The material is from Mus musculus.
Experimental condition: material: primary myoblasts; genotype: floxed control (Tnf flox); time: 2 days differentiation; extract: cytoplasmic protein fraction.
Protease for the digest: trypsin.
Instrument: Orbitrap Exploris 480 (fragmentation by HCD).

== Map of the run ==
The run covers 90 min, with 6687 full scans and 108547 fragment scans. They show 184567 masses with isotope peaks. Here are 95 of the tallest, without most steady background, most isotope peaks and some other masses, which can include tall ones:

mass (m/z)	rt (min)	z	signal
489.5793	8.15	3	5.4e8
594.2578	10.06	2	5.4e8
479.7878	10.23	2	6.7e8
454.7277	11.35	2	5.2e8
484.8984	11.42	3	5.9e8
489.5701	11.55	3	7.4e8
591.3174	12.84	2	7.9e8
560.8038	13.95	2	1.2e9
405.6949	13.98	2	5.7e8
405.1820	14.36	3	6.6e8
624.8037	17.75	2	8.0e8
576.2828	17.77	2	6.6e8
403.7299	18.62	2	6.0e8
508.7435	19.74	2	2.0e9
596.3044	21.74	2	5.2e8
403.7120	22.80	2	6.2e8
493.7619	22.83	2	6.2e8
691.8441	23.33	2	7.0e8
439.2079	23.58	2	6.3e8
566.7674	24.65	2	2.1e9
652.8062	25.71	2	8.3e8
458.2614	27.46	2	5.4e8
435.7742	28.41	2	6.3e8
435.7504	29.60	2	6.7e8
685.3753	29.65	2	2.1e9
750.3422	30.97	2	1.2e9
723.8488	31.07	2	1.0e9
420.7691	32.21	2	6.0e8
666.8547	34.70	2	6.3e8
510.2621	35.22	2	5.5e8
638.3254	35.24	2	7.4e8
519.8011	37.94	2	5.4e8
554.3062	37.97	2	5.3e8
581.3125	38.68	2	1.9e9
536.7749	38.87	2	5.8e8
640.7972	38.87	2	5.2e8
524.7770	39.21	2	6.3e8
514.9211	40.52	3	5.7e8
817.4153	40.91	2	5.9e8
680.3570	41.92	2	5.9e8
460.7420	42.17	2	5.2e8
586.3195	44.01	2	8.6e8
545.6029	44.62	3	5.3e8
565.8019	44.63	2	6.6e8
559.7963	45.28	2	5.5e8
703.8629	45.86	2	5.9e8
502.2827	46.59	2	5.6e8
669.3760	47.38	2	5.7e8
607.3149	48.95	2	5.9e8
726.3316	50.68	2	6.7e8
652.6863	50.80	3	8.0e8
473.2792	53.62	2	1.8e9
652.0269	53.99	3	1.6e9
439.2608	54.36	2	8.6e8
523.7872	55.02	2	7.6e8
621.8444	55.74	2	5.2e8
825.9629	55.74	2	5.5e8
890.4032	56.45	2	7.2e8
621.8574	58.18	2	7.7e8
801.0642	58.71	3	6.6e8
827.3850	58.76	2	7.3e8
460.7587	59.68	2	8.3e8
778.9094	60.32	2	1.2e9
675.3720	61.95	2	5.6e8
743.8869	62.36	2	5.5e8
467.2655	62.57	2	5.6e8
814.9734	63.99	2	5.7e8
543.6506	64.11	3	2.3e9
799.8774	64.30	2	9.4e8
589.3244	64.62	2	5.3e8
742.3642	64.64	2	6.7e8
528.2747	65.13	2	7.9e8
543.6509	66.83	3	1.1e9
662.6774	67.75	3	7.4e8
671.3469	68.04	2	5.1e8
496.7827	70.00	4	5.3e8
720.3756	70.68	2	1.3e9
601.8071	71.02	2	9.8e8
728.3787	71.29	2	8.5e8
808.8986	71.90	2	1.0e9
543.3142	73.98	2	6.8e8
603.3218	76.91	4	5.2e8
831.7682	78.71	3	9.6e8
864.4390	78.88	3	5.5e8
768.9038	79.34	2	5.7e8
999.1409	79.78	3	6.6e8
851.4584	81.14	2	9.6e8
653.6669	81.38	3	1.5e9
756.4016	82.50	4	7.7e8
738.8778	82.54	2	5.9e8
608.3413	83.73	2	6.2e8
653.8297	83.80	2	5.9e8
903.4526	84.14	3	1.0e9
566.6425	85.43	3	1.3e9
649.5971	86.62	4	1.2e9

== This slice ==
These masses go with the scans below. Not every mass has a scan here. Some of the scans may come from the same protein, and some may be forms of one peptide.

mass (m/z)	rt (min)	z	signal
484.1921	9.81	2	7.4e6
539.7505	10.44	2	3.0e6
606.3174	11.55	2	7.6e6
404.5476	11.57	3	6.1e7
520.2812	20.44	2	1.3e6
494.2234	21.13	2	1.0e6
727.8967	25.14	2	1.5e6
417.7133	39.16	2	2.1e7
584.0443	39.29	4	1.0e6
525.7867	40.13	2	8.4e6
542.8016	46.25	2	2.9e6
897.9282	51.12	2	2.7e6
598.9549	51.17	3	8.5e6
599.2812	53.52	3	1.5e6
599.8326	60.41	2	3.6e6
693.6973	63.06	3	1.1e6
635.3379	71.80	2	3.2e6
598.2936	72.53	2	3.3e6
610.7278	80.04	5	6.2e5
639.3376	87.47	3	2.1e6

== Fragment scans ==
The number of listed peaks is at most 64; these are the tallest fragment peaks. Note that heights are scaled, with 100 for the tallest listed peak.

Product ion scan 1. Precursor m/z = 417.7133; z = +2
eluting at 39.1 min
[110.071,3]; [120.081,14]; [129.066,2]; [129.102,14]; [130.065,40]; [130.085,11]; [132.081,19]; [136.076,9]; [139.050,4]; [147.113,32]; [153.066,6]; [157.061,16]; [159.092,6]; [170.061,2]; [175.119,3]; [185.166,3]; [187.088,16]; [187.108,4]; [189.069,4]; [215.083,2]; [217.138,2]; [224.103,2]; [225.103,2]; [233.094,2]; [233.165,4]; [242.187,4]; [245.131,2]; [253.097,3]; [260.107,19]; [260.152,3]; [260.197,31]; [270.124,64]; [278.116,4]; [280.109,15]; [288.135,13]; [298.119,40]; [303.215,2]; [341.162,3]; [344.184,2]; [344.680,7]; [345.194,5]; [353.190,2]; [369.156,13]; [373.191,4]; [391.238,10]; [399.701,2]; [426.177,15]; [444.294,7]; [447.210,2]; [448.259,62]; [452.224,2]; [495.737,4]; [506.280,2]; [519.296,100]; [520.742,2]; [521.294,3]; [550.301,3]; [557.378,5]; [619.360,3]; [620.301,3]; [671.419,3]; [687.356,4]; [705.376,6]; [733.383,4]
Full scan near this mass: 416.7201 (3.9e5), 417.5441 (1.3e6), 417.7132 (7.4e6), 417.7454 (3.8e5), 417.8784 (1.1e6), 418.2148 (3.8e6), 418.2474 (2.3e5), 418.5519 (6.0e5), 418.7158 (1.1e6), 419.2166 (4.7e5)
First choice: EWAGMLK (almost certain)
What each peak is: 147.113 -> y1 | 260.197 -> y2 | 391.238 -> y3 | 448.259 -> y4 | 519.296 -> y5 | 260.152 -> y5(2+) | 705.376 -> y6 | 353.190 -> y6(2+) | 129.102 -> y1-H2O | 130.085 -> y1-NH3 | 242.187 -> y2-H2O | 344.680 -> y6-NH3(2+) | 298.119 -> b2-H2O | 369.156 -> b3-H2O | 426.177 -> b4-H2O | 288.135 -> a2 | 129.066 -> internal AG | 189.069 -> internal GM | 217.138 -> internal ML-CO | 245.131 -> internal ML | 260.107 -> internal AGM | 373.191 -> internal AGML | 159.092 -> immonium W

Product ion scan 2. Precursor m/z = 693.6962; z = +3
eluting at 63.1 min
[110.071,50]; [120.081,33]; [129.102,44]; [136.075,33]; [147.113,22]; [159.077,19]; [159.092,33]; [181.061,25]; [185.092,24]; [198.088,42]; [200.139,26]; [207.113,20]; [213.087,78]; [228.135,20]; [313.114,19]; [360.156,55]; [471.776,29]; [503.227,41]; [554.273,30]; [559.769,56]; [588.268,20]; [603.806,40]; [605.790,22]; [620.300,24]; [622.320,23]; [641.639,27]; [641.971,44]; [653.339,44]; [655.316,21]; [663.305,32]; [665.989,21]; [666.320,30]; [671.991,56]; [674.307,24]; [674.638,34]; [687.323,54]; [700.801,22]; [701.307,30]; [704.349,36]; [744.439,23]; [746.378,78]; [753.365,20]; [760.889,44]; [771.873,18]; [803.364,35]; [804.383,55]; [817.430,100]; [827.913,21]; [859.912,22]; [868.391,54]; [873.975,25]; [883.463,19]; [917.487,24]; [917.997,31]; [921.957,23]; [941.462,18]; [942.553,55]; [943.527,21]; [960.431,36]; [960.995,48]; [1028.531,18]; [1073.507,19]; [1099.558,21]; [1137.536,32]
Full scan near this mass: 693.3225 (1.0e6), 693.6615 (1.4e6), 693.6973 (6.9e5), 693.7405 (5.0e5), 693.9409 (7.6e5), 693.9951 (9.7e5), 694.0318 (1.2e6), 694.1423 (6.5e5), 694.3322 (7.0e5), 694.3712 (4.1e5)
First choice: ASSSILINEAEPTTNIQIR and a sodium ion in place of a proton (+21.982 Da), position not fixed by the fragments (about even)
What each peak is: 744.439 -> y6 | 471.776 -> y8(2+) | 704.349 -> y12(2+) | 760.889 -> y13(2+) | 817.430 -> y14(2+) | 873.975 -> y15(2+) | 917.487 -> y16(2+) | 960.995 -> y17(2+) | 159.077 -> b2 | 1137.536 -> b11

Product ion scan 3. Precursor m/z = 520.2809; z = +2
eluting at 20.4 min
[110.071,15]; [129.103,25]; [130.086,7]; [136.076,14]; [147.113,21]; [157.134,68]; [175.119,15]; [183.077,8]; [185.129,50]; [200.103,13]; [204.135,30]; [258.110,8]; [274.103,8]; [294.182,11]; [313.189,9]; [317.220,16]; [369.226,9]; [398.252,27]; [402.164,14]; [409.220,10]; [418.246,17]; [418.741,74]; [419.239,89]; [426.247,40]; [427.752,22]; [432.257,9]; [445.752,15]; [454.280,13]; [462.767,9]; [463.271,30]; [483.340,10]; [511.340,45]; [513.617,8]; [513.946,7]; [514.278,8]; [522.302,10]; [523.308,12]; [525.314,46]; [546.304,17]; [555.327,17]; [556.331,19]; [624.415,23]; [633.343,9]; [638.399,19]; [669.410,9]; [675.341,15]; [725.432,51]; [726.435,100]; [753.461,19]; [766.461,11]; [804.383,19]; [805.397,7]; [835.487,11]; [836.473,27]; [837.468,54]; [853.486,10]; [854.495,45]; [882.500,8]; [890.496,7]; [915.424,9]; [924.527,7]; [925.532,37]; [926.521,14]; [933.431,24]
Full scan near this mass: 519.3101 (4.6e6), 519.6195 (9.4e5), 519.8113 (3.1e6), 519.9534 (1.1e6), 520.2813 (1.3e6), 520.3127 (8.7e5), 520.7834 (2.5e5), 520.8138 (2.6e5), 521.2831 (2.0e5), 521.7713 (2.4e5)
First choice: SGQ(+0.98)QIVGPPR (highly likely)
What each peak is: 175.119 -> y1 | 369.226 -> y3 | 426.247 -> y4 | 525.314 -> y5 | 638.399 -> y6 | 766.461 -> y7 | 274.103 -> b3 | 402.164 -> b4 | 409.220 -> y4-NH3

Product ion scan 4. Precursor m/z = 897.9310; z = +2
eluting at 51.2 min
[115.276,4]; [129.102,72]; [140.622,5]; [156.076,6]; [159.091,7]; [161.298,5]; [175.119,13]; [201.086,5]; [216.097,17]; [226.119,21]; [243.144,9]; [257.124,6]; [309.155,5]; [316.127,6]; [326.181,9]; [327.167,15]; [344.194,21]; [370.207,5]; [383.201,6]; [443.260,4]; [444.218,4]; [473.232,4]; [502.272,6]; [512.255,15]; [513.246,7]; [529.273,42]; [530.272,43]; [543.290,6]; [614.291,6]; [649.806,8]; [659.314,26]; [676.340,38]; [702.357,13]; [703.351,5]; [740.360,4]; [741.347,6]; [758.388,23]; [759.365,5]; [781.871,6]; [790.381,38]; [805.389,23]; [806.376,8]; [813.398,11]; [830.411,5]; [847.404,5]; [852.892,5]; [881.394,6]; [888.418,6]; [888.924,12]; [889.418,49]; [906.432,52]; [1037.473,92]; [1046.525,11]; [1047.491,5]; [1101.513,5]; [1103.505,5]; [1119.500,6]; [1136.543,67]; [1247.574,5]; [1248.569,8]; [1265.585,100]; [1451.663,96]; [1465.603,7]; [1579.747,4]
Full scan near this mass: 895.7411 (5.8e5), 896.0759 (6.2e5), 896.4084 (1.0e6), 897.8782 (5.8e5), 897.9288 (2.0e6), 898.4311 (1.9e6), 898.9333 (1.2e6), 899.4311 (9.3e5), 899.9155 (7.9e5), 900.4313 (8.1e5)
First choice: TNKWEVMTEFPQER (almost certain)
What each peak is: 175.119 -> y1 | 529.273 -> y4 | 676.340 -> y5 | 805.389 -> y6 | 906.432 -> y7 | 1037.473 -> y8 | 1136.543 -> y9 | 1265.585 -> y10 | 1451.663 -> y11 | 1579.747 -> y12 | 790.381 -> y12(2+) | 847.404 -> y13(2+) | 216.097 -> b2 | 344.194 -> b3 | 530.272 -> b4 | 659.314 -> b5 | 758.388 -> b6 | 889.418 -> b7 | 888.418 -> y7-H2O | 1247.574 -> y10-H2O | 781.871 -> y12-NH3(2+) | 326.181 -> b3-H2O | 327.167 -> b3-NH3 | 513.246 -> b4-NH3 | 1101.513 -> b9-H2O | 1248.569 -> b10-H2O | 888.924 -> p-H2O(2+) | 226.119 -> internal PQ | 243.144 -> internal NK | 316.127 -> internal WE | 543.290 -> internal KWEV | 159.091 -> immonium W

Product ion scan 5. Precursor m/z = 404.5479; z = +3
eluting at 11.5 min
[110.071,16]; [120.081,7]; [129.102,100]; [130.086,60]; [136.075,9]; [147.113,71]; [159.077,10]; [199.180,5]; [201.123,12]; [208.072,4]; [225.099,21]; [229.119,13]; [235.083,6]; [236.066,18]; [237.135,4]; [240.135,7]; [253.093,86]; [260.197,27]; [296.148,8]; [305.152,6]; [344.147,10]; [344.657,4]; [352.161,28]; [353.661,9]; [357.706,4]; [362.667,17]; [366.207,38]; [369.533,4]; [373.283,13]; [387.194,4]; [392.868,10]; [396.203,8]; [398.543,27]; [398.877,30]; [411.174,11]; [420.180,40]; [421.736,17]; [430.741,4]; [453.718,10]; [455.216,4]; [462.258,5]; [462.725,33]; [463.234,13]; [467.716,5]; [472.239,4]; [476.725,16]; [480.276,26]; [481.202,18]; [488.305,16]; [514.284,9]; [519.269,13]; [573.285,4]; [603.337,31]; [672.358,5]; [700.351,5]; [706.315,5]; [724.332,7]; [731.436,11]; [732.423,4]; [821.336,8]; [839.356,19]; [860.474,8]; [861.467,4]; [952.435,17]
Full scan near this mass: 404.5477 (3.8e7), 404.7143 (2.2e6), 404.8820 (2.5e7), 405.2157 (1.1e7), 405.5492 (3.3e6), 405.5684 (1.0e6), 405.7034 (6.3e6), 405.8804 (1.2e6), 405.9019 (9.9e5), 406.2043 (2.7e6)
First choice: DHVEKDDIIK (almost certain)
What each peak is: 147.113 -> y1 | 260.197 -> y2 | 373.283 -> y3 | 488.305 -> y4 | 603.337 -> y5 | 731.436 -> y6 | 860.474 -> y7 | 430.741 -> y7(2+) | 480.276 -> y8(2+) | 366.207 -> y9(3+) | 253.093 -> b2 | 352.161 -> b3 | 481.202 -> b4 | 305.152 -> b5(2+) | 724.332 -> b6 | 362.667 -> b6(2+) | 839.356 -> b7 | 420.180 -> b7(2+) | 952.435 -> b8 | 476.725 -> b8(2+) | 129.102 -> y1-H2O | 130.086 -> y1-NH3 | 357.706 -> y6-NH3(2+) | 421.736 -> y7-H2O(2+) | 235.083 -> b2-H2O | 296.148 -> b5-H2O(2+) | 706.315 -> b6-H2O | 353.661 -> b6-H2O(2+) | 821.336 -> b7-H2O | 411.174 -> b7-H2O(2+) | 467.716 -> b8-H2O(2+) | 225.099 -> a2 | 398.543 -> p-H2O(3+) | 398.877 -> p-NH3(3+) | 201.123 -> internal VE-CO | 229.119 -> internal VE | 237.135 -> internal HV | 344.147 -> internal DDI | 472.239 -> internal VEKD | 110.071 -> immonium H

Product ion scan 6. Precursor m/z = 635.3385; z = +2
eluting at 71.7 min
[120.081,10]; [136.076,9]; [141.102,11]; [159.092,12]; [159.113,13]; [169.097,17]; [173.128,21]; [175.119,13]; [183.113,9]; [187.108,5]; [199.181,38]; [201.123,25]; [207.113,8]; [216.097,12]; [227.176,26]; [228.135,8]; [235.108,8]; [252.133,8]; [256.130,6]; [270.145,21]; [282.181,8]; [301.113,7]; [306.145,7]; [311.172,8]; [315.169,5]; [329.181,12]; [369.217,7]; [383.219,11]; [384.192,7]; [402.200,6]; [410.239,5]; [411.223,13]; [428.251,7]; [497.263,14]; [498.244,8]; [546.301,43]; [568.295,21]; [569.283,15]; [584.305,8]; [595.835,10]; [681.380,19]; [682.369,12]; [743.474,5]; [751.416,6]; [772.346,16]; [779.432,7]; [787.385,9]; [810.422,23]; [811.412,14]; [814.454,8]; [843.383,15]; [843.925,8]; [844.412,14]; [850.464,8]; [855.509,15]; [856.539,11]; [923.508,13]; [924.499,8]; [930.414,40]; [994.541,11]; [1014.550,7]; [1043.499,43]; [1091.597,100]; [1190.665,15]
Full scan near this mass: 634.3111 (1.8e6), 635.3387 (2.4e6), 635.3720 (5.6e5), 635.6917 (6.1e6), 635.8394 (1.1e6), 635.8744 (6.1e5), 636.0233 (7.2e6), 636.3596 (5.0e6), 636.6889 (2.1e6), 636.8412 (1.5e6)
First choice: LILSACSPYFR (almost certain)
What each peak is: 175.119 -> y1 | 772.346 -> y6 | 843.383 -> y7 | 930.414 -> y8 | 1043.499 -> y9 | 227.176 -> b2 | 199.181 -> a2 | 120.081 -> immonium F | 136.076 -> immonium Y

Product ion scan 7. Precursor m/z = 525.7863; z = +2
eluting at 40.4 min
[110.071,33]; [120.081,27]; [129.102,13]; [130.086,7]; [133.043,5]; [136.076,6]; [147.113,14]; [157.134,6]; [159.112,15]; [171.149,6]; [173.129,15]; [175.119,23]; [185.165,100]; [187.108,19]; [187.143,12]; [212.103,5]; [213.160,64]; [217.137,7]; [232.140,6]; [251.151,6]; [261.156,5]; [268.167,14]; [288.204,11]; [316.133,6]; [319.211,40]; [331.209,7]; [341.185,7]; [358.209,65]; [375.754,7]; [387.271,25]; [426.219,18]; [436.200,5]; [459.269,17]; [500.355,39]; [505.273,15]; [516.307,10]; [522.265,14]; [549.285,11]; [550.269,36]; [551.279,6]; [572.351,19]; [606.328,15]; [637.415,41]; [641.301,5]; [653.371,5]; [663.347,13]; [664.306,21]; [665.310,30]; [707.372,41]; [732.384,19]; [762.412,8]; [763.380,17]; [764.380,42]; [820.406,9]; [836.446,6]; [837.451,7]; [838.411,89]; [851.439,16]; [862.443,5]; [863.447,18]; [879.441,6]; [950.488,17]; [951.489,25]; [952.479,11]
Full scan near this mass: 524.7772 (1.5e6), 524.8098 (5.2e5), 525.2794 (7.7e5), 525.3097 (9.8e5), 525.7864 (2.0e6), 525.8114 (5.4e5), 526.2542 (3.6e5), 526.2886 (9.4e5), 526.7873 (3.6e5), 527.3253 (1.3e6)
First choice: VLMTTFPNK (almost certain)
What each peak is: 147.113 -> y1 | 261.156 -> y2 | 358.209 -> y3 | 505.273 -> y4 | 606.328 -> y5 | 707.372 -> y6 | 838.411 -> y7 | 951.489 -> y8 | 213.160 -> b2 | 129.102 -> y1-H2O | 130.086 -> y1-NH3 | 341.185 -> y3-NH3 | 820.406 -> y7-H2O | 185.165 -> a2 | 120.081 -> immonium F

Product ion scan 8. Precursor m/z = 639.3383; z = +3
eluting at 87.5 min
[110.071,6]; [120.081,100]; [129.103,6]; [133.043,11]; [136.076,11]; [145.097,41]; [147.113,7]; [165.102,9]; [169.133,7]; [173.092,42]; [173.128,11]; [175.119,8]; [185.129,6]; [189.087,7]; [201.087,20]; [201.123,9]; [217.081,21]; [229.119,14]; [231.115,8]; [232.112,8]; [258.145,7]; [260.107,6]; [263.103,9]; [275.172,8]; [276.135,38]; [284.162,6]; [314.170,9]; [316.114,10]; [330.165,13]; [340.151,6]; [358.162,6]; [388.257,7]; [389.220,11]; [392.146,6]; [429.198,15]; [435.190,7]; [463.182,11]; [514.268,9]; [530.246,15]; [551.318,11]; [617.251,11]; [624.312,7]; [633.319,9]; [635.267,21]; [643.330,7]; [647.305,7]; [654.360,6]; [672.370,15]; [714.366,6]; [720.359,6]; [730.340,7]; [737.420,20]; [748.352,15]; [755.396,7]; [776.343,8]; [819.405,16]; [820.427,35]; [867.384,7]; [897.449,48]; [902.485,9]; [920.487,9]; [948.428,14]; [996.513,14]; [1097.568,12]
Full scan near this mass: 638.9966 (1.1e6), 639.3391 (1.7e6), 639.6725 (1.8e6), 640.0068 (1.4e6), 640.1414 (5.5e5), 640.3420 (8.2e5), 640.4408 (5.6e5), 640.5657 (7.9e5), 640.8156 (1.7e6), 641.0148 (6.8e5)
First choice: FQIPSVFTVC(+57.02)VSYLQK (almost certain)
What each peak is: 147.113 -> y1 | 275.172 -> y2 | 388.257 -> y3 | 551.318 -> y4 | 737.420 -> y6 | 897.449 -> y7 | 996.513 -> y8 | 1097.568 -> y9 | 276.135 -> b2 | 389.220 -> b3 | 672.370 -> b6 | 920.487 -> b8 | 129.103 -> y1-H2O | 258.145 -> y2-NH3 | 755.396 -> y13-H2O(2+) | 654.360 -> b6-H2O | 902.485 -> b8-H2O | 284.162 -> internal PSV | 120.081 -> immonium F | 133.043 -> immonium C(cam) | 136.076 -> immonium Y

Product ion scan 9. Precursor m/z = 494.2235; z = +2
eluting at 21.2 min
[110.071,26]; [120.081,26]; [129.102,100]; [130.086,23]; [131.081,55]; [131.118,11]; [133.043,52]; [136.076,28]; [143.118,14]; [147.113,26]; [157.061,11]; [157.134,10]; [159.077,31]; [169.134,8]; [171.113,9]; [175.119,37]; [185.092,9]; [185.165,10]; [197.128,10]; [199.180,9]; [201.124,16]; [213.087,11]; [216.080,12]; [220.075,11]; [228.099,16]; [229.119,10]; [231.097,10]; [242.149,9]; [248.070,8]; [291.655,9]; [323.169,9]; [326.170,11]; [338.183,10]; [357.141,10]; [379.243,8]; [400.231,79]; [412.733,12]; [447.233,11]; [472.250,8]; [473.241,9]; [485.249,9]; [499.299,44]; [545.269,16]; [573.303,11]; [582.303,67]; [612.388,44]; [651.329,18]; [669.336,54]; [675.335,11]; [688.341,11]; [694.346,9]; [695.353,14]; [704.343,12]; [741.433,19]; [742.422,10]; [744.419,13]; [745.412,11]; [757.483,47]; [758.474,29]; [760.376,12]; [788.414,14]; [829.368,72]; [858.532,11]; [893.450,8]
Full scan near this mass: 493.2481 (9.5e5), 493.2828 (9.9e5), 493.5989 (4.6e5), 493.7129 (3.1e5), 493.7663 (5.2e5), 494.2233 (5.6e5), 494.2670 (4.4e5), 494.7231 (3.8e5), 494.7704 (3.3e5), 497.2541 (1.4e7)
First choice: SAC(+57.02)SPYFR (almost certain)
What each peak is: 175.119 -> y1 | 485.249 -> y3 | 582.303 -> y4 | 291.655 -> y4(2+) | 669.336 -> y5 | 829.368 -> y6 | 159.077 -> b2 | 651.329 -> y5-H2O | 326.170 -> y5-H2O(2+) | 131.081 -> a2 | 120.081 -> immonium F | 133.043 -> immonium C(cam) | 136.076 -> immonium Y

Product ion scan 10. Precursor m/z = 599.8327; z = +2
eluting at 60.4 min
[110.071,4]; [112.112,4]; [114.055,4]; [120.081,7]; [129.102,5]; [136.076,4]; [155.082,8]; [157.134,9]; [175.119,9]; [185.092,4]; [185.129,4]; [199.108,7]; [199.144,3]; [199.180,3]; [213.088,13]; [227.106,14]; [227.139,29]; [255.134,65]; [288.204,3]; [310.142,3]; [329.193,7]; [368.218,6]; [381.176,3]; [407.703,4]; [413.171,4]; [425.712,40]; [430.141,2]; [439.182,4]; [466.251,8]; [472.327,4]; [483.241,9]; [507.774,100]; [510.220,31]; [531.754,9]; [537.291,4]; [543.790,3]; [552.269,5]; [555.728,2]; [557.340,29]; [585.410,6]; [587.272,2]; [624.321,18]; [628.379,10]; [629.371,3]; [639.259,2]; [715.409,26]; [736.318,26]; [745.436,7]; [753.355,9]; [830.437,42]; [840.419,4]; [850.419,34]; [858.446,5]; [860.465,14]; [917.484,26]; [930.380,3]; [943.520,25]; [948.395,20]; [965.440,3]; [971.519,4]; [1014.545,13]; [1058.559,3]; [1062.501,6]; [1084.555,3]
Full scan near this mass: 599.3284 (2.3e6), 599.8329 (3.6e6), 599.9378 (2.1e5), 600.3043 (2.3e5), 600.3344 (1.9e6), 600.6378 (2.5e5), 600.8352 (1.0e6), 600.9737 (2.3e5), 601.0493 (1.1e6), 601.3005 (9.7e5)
First choice: LAPGN(+0.98)C(+57.02)LAILR (almost certain)
What each peak is: 175.119 -> y1 | 288.204 -> y2 | 472.327 -> y4 | 585.410 -> y5 | 745.436 -> y6 | 860.465 -> y7 | 917.484 -> y8 | 1014.545 -> y9 | 507.774 -> y9(2+) | 185.129 -> b2 | 157.134 -> a2 | 430.141 -> internal PGN(+0.98)C(+57.02)

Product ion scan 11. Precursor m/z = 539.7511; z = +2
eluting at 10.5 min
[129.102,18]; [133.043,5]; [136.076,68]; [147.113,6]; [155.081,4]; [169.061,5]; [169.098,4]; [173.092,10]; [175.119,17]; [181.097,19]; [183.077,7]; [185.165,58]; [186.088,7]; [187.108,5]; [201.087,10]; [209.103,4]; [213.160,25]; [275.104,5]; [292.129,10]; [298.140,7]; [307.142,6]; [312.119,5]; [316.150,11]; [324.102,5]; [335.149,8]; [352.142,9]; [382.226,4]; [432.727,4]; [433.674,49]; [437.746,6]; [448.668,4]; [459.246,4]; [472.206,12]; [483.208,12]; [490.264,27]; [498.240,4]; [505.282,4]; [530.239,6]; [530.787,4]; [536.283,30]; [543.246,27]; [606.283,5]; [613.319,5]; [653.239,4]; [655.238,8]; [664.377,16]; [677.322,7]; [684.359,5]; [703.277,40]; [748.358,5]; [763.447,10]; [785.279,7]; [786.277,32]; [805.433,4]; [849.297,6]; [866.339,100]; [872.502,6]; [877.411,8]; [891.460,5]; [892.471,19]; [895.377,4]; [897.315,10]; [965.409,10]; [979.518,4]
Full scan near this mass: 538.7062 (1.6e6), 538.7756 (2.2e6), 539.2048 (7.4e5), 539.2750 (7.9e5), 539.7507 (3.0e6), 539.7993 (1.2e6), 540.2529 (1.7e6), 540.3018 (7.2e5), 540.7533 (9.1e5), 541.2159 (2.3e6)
First choice: LVYC(+57.02)AHC(+57.02)R (almost certain)
What each peak is: 175.119 -> y1 | 335.149 -> y2 | 472.206 -> y3 | 543.246 -> y4 | 703.277 -> y5 | 352.142 -> y5(2+) | 866.339 -> y6 | 433.674 -> y6(2+) | 965.409 -> y7 | 483.208 -> y7(2+) | 213.160 -> b2 | 185.165 -> a2 | 209.103 -> internal AH | 324.102 -> internal YC(+57.02) | 133.043 -> immonium C(cam) | 136.076 -> immonium Y
Likely co-fragmented peptide: VSEVKPTYR, charge 2, m/z 539.80; its peaks: 187.108 -> b2 | 316.150 -> b3 | 536.283 -> y4 | 664.377 -> y5 | 763.447 -> y6 | 979.518 -> y8

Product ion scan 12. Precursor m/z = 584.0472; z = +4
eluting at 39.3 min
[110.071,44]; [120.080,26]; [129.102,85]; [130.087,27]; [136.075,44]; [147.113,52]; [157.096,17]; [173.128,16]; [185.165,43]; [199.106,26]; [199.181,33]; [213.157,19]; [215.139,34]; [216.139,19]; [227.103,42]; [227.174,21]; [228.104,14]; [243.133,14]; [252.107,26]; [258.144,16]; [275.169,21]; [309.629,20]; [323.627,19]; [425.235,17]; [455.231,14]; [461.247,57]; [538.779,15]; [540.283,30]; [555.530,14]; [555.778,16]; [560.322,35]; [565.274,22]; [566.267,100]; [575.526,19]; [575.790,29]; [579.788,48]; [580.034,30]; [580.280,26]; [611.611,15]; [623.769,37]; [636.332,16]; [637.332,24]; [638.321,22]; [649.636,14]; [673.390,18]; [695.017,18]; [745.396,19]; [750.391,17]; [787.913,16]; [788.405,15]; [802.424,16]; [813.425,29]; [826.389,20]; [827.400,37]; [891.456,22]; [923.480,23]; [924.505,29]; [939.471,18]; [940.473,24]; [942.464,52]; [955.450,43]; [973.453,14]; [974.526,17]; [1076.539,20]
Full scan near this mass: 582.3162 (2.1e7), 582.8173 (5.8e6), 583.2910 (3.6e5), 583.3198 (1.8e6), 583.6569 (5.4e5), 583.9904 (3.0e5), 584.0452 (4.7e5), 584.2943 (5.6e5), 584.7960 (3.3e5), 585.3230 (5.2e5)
First choice: NHC(+57.02)PHLDSVGEITKEDLIQK (almost certain)
What each peak is: 147.113 -> y1 | 275.169 -> y2 | 745.396 -> y6 | 425.235 -> y11(3+) | 787.913 -> y14(2+) | 555.530 -> y19(4+) | 252.107 -> b2 | 323.627 -> b5(2+) | 623.769 -> b11(2+) | 611.611 -> b16(3+) | 973.453 -> b17(2+) | 129.102 -> y1-H2O | 130.087 -> y1-NH3 | 258.144 -> y2-NH3 | 579.788 -> p-NH3(4+) | 110.071 -> immonium H | 555.778 -> y19(4+) M+1 | 580.034 -> p-NH3(4+) M+1 | 580.280 -> p-NH3(4+) M+2

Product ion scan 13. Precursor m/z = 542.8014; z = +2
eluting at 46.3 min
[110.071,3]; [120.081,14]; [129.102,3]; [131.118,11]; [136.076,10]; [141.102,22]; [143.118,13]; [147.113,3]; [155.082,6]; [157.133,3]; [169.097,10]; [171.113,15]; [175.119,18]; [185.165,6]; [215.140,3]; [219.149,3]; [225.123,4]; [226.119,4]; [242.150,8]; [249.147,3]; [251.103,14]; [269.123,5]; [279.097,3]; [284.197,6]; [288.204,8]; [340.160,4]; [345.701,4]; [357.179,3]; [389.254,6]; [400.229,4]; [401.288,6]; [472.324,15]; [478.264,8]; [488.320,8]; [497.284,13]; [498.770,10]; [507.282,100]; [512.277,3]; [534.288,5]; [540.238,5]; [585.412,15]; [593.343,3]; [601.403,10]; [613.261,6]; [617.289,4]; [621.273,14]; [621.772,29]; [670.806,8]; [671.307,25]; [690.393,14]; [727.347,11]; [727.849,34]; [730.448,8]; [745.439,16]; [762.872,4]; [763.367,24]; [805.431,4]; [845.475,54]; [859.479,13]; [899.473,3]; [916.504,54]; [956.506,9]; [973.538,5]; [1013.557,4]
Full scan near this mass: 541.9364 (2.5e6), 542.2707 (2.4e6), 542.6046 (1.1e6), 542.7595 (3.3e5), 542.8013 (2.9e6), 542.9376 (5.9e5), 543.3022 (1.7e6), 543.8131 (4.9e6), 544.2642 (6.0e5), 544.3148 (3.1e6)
Against scan 10, this peptide measures about 114.06 Da lighter. Recurring here: that scan's y1, y2, y4, y5 and y6.
First choice: APGNC(+57.02)LAILR (almost certain)
What each peak is: 175.119 -> y1 | 288.204 -> y2 | 401.288 -> y3 | 472.324 -> y4 | 585.412 -> y5 | 745.439 -> y6 | 859.479 -> y7 | 916.504 -> y8 | 1013.557 -> y9 | 507.282 -> y9(2+) | 169.097 -> b2 | 226.119 -> b3 | 340.160 -> b4 | 899.473 -> y8-NH3 | 498.770 -> y9-NH3(2+) | 141.102 -> a2 | 534.288 -> p-NH3(2+) | 155.082 -> internal PG | 269.123 -> internal PGN

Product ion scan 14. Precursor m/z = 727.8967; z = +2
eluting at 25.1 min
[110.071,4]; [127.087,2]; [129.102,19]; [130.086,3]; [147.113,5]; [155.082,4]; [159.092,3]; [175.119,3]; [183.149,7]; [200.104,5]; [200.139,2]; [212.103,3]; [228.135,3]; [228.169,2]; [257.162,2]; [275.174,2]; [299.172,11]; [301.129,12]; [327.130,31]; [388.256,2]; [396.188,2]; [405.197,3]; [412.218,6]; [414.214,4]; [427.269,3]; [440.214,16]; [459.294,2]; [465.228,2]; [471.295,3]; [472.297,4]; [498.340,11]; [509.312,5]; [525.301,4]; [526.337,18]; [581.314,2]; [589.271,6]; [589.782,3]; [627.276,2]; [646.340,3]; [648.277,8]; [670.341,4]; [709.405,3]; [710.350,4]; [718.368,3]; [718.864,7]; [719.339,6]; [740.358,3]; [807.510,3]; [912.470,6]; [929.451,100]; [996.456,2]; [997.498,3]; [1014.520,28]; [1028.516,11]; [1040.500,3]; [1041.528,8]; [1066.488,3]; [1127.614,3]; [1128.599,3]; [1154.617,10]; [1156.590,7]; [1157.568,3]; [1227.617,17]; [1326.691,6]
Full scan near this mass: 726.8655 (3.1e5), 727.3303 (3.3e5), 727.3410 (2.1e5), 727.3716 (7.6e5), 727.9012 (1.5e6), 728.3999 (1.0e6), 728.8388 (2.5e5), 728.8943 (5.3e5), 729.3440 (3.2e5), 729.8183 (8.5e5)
First choice: KVAQVPLAPEC(+57.02)SR (almost certain)
What each peak is: 175.119 -> y1 | 648.277 -> y5 | 929.451 -> y8 | 465.228 -> y8(2+) | 1028.516 -> y9 | 1156.590 -> y10 | 1227.617 -> y11 | 1326.691 -> y12 | 228.169 -> b2 | 427.269 -> b4 | 526.337 -> b5 | 807.510 -> b8 | 509.312 -> b5-NH3 | 498.340 -> a5 | 299.172 -> internal VAQ

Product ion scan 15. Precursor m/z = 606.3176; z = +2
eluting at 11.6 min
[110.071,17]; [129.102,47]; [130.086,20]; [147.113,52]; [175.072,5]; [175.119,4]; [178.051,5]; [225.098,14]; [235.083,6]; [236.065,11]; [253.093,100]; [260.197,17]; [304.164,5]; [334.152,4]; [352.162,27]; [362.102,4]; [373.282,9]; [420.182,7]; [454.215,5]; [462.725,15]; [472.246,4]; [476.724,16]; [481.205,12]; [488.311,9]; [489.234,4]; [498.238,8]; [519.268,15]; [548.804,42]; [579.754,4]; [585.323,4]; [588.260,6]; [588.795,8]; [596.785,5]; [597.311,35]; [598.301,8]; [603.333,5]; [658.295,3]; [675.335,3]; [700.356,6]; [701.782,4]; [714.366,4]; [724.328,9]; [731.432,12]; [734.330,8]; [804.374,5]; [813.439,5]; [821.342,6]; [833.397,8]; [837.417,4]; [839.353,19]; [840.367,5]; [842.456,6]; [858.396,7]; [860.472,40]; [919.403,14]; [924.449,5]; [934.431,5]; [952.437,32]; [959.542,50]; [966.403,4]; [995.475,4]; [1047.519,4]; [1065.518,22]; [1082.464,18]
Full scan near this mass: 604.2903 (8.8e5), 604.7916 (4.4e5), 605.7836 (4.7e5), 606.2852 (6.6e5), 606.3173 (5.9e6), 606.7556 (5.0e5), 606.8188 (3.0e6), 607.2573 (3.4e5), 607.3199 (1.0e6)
Same neutral mass as scan 5, in a different charge state and at about the same time. Recurring here: scan 5's b8(2+), y1, y2, y3, y4, y5, y6 and y7.
First choice: DHVEKDDIIK (almost certain)
What each peak is: 147.113 -> y1 | 260.197 -> y2 | 373.282 -> y3 | 488.311 -> y4 | 603.333 -> y5 | 731.432 -> y6 | 860.472 -> y7 | 959.542 -> y8 | 548.804 -> y9(2+) | 253.093 -> b2 | 352.162 -> b3 | 481.205 -> b4 | 724.328 -> b6 | 839.353 -> b7 | 420.182 -> b7(2+) | 952.437 -> b8 | 476.724 -> b8(2+) | 1065.518 -> b9 | 129.102 -> y1-H2O | 130.086 -> y1-NH3 | 585.323 -> y5-H2O | 842.456 -> y7-H2O | 235.083 -> b2-H2O | 334.152 -> b3-H2O | 821.342 -> b7-H2O | 934.431 -> b8-H2O | 1047.519 -> b9-H2O | 225.098 -> a2 | 924.449 -> a8 | 597.311 -> p-H2O(2+) | 110.071 -> immonium H
Likely co-fragmented peptide: KYDEELEER, charge 2, m/z 605.78; its peaks: 175.119 -> y1 | 304.164 -> y2 | 675.335 -> y5 | 804.374 -> y6 | 919.403 -> y7 | 1082.464 -> y8

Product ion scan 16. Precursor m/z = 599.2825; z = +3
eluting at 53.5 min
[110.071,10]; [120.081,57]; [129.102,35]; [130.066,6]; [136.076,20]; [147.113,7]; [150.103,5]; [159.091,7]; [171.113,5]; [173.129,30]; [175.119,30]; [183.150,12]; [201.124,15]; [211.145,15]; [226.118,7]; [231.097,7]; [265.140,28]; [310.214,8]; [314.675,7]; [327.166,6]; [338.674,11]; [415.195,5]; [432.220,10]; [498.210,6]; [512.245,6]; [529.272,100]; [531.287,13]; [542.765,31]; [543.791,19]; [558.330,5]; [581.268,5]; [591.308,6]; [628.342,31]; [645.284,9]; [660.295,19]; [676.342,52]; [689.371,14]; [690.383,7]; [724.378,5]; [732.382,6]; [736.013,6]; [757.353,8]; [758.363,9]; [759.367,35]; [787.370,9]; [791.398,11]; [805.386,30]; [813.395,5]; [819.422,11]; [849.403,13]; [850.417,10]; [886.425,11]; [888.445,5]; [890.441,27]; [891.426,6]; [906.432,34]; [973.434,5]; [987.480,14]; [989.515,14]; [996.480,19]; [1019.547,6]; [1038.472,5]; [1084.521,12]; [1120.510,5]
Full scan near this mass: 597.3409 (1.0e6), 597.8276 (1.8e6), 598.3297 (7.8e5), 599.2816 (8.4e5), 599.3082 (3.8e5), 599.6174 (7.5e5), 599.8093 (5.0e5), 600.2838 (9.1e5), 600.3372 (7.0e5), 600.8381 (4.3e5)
Relative to scan 4, this peptide measures about 0.98 Da heavier. Shared peaks include scan 4's y1, y4, y5, y6 and y7. Moved by the same mass: that scan's b5 to 660.295, b6 to 759.367.
First choice: TN(+0.98)KWEVMTEFPQER (highly likely)
What each peak is: 175.119 -> y1 | 432.220 -> y3 | 529.272 -> y4 | 265.140 -> y4(2+) | 676.342 -> y5 | 338.674 -> y5(2+) | 805.386 -> y6 | 906.432 -> y7 | 660.295 -> b5 | 759.367 -> b6 | 415.195 -> y3-NH3 | 512.245 -> y4-NH3 | 787.370 -> y6-H2O | 327.166 -> b3-H2O | 226.118 -> internal PQ | 231.097 -> internal TE | 120.081 -> immonium F | 159.091 -> immonium W

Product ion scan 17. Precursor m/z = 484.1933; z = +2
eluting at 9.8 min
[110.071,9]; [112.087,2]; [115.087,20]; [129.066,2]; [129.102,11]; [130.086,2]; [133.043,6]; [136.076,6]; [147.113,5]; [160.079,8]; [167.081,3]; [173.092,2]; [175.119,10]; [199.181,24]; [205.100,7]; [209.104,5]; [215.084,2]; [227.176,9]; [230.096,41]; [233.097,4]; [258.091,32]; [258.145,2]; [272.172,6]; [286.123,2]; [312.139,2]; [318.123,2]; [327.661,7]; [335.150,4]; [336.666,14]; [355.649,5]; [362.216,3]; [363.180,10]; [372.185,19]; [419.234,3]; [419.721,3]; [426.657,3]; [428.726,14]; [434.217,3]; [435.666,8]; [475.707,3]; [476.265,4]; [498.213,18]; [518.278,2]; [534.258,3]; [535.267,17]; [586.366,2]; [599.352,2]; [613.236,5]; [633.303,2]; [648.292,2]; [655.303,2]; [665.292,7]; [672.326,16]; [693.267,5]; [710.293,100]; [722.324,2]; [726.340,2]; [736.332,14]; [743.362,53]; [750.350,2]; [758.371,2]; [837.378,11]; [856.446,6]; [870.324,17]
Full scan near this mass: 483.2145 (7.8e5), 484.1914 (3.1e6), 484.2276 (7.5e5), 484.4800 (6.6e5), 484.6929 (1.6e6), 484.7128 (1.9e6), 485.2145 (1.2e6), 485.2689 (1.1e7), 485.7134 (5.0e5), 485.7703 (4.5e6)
First choice: PC(+57.02)PDYC(+57.02)R (almost certain)
What each peak is: 175.119 -> y1 | 335.150 -> y2 | 498.213 -> y3 | 613.236 -> y4 | 710.293 -> y5 | 355.649 -> y5(2+) | 870.324 -> y6 | 435.666 -> y6(2+) | 258.091 -> b2 | 318.123 -> y2-NH3 | 693.267 -> y5-NH3 | 426.657 -> y6-H2O(2+) | 230.096 -> a2 | 112.087 -> immonium R-NH3 | 133.043 -> immonium C(cam) | 136.076 -> immonium Y

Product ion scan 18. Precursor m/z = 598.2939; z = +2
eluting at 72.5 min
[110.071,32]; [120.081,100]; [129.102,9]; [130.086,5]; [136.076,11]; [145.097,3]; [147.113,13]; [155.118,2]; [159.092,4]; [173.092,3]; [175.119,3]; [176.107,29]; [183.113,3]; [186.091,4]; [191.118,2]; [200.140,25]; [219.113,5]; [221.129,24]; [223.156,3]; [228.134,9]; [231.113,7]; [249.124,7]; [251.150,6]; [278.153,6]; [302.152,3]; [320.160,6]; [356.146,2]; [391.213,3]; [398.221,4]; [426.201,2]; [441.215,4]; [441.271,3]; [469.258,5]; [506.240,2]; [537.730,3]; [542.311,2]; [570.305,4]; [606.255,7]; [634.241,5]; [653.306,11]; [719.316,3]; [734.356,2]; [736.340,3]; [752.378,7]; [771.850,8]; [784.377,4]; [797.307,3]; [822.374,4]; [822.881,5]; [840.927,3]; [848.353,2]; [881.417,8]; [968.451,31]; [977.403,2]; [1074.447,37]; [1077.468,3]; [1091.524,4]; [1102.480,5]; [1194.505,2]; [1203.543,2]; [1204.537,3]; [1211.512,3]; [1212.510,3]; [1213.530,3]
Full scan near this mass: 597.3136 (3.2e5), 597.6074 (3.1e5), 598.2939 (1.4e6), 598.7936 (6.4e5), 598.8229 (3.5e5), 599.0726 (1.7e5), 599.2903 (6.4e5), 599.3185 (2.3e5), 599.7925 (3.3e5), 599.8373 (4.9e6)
First choice: NLSEVFDCIR (almost certain)
What each peak is: 175.119 -> y1 | 391.213 -> y3 | 506.240 -> y4 | 653.306 -> y5 | 752.378 -> y6 | 881.417 -> y7 | 441.215 -> y7(2+) | 968.451 -> y8 | 228.134 -> b2 | 426.201 -> b4-H2O | 200.140 -> a2 | 120.081 -> immonium F

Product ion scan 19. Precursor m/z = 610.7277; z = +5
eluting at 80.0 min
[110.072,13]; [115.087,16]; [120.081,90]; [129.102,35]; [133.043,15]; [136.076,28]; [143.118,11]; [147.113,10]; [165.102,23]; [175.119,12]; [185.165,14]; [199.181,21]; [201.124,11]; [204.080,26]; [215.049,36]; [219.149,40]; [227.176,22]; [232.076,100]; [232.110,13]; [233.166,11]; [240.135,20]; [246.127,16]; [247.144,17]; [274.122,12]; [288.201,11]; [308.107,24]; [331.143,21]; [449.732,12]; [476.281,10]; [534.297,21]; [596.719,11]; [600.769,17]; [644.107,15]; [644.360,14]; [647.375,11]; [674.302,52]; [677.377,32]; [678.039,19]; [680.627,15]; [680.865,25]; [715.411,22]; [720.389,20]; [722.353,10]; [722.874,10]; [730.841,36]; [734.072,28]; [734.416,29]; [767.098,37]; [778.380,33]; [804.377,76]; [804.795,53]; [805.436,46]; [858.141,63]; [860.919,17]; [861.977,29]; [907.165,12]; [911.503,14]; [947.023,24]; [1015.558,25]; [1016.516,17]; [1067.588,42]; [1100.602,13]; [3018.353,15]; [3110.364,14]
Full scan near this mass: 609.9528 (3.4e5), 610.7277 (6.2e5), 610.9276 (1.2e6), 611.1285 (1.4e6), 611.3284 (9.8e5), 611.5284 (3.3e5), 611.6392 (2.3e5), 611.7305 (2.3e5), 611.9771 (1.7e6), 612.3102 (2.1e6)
First choice: AC(+57.02)VFC(+57.02)LVAVHAVIGDELKPHLSQLTGSK (almost certain)
What each peak is: 147.113 -> y1 | 720.389 -> y7 | 1067.588 -> y10 | 534.297 -> y10(2+) | 805.436 -> y15(2+) | 861.977 -> y16(2+) | 911.503 -> y17(2+) | 947.023 -> y18(2+) | 1015.558 -> y19(2+) | 677.377 -> y19(3+) | 1100.602 -> y21(2+) | 734.072 -> y21(3+) | 767.098 -> y22(3+) | 804.795 -> y23(3+) | 858.141 -> y24(3+) | 907.165 -> y25(3+) | 232.076 -> b2 | 331.143 -> b3 | 129.102 -> y1-H2O | 204.080 -> a2 | 201.124 -> internal LS | 219.149 -> internal VF-CO | 246.127 -> internal C(+57.02)L-CO | 247.144 -> internal VF | 274.122 -> internal C(+57.02)L | 308.107 -> internal FC(+57.02) | 110.072 -> immonium H | 120.081 -> immonium F | 133.043 -> immonium C(cam)

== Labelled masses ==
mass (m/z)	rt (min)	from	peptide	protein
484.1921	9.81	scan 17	PC(+57.02)PDYC(+57.02)R	Gpc1
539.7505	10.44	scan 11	LVYC(+57.02)AHC(+57.02)R	Gpc1
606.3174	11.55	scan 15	DHVEKDDIIK	Klhl41
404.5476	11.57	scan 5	DHVEKDDIIK	Klhl41
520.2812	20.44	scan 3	SGQ(+0.98)QIVGPPR	Nsfl1c
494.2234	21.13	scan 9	SAC(+57.02)SPYFR	Klhl41 (or a close relative)
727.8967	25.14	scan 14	KVAQVPLAPEC(+57.02)SR	Gpc1
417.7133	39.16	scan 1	EWAGMLK	Klhl41
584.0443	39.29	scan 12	NHC(+57.02)PHLDSVGEITKEDLIQK	Usp33
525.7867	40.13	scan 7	VLMTTFPNK	Nsfl1c
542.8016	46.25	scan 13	APGNC(+57.02)LAILR	Klhl41
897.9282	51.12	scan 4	TNKWEVMTEFPQER	Klhl41
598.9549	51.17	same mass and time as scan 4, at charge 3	TNKWEVMTEFPQER	Klhl41
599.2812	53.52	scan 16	TN(+0.98)KWEVMTEFPQER	Klhl41
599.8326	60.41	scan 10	LAPGN(+0.98)C(+57.02)LAILR	Klhl41
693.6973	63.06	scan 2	ASSSILINEAEPTTNIQIR with a sodium ion in place of a proton (+21.982 Da); the site is not settled (only a guess)	Nsfl1c, if the peptide is right
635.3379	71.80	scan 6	LILSACSPYFR	Klhl41
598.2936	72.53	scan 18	NLSEVFDCIR	Klhl41
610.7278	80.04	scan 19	AC(+57.02)VFC(+57.02)LVAVHAVIGDELKPHLSQLTGSK	Clasp2
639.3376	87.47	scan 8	FQIPSVFTVC(+57.02)VSYLQK	Klhl41

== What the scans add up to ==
- Scans 1, 4, 5, 6, 8, 9, 10, 13, 15, 16 and 18: 9 peptides of Kelch-like protein 41 (Klhl41, A2AUC9). These scans cover residues 49-59, 113-128, 130-140, 214-223, 234-243, 519-532 and 577-583 of its 606 residues. 1 of the peptides could also come from a close relative.
- Scans 3 and 7: 2 peptides of NSFL1 cofactor p47 (Nsfl1c, Q9CZ44). These scans cover residues 102-111 and 338-346 of its 370 residues. Scan 2 may belong here too.
- Scans 11, 14 and 17: 3 peptides of Glypican-1 (Gpc1, Q9QZF2). These scans cover residues 235-247, 252-259 and 266-272 of its 557 residues.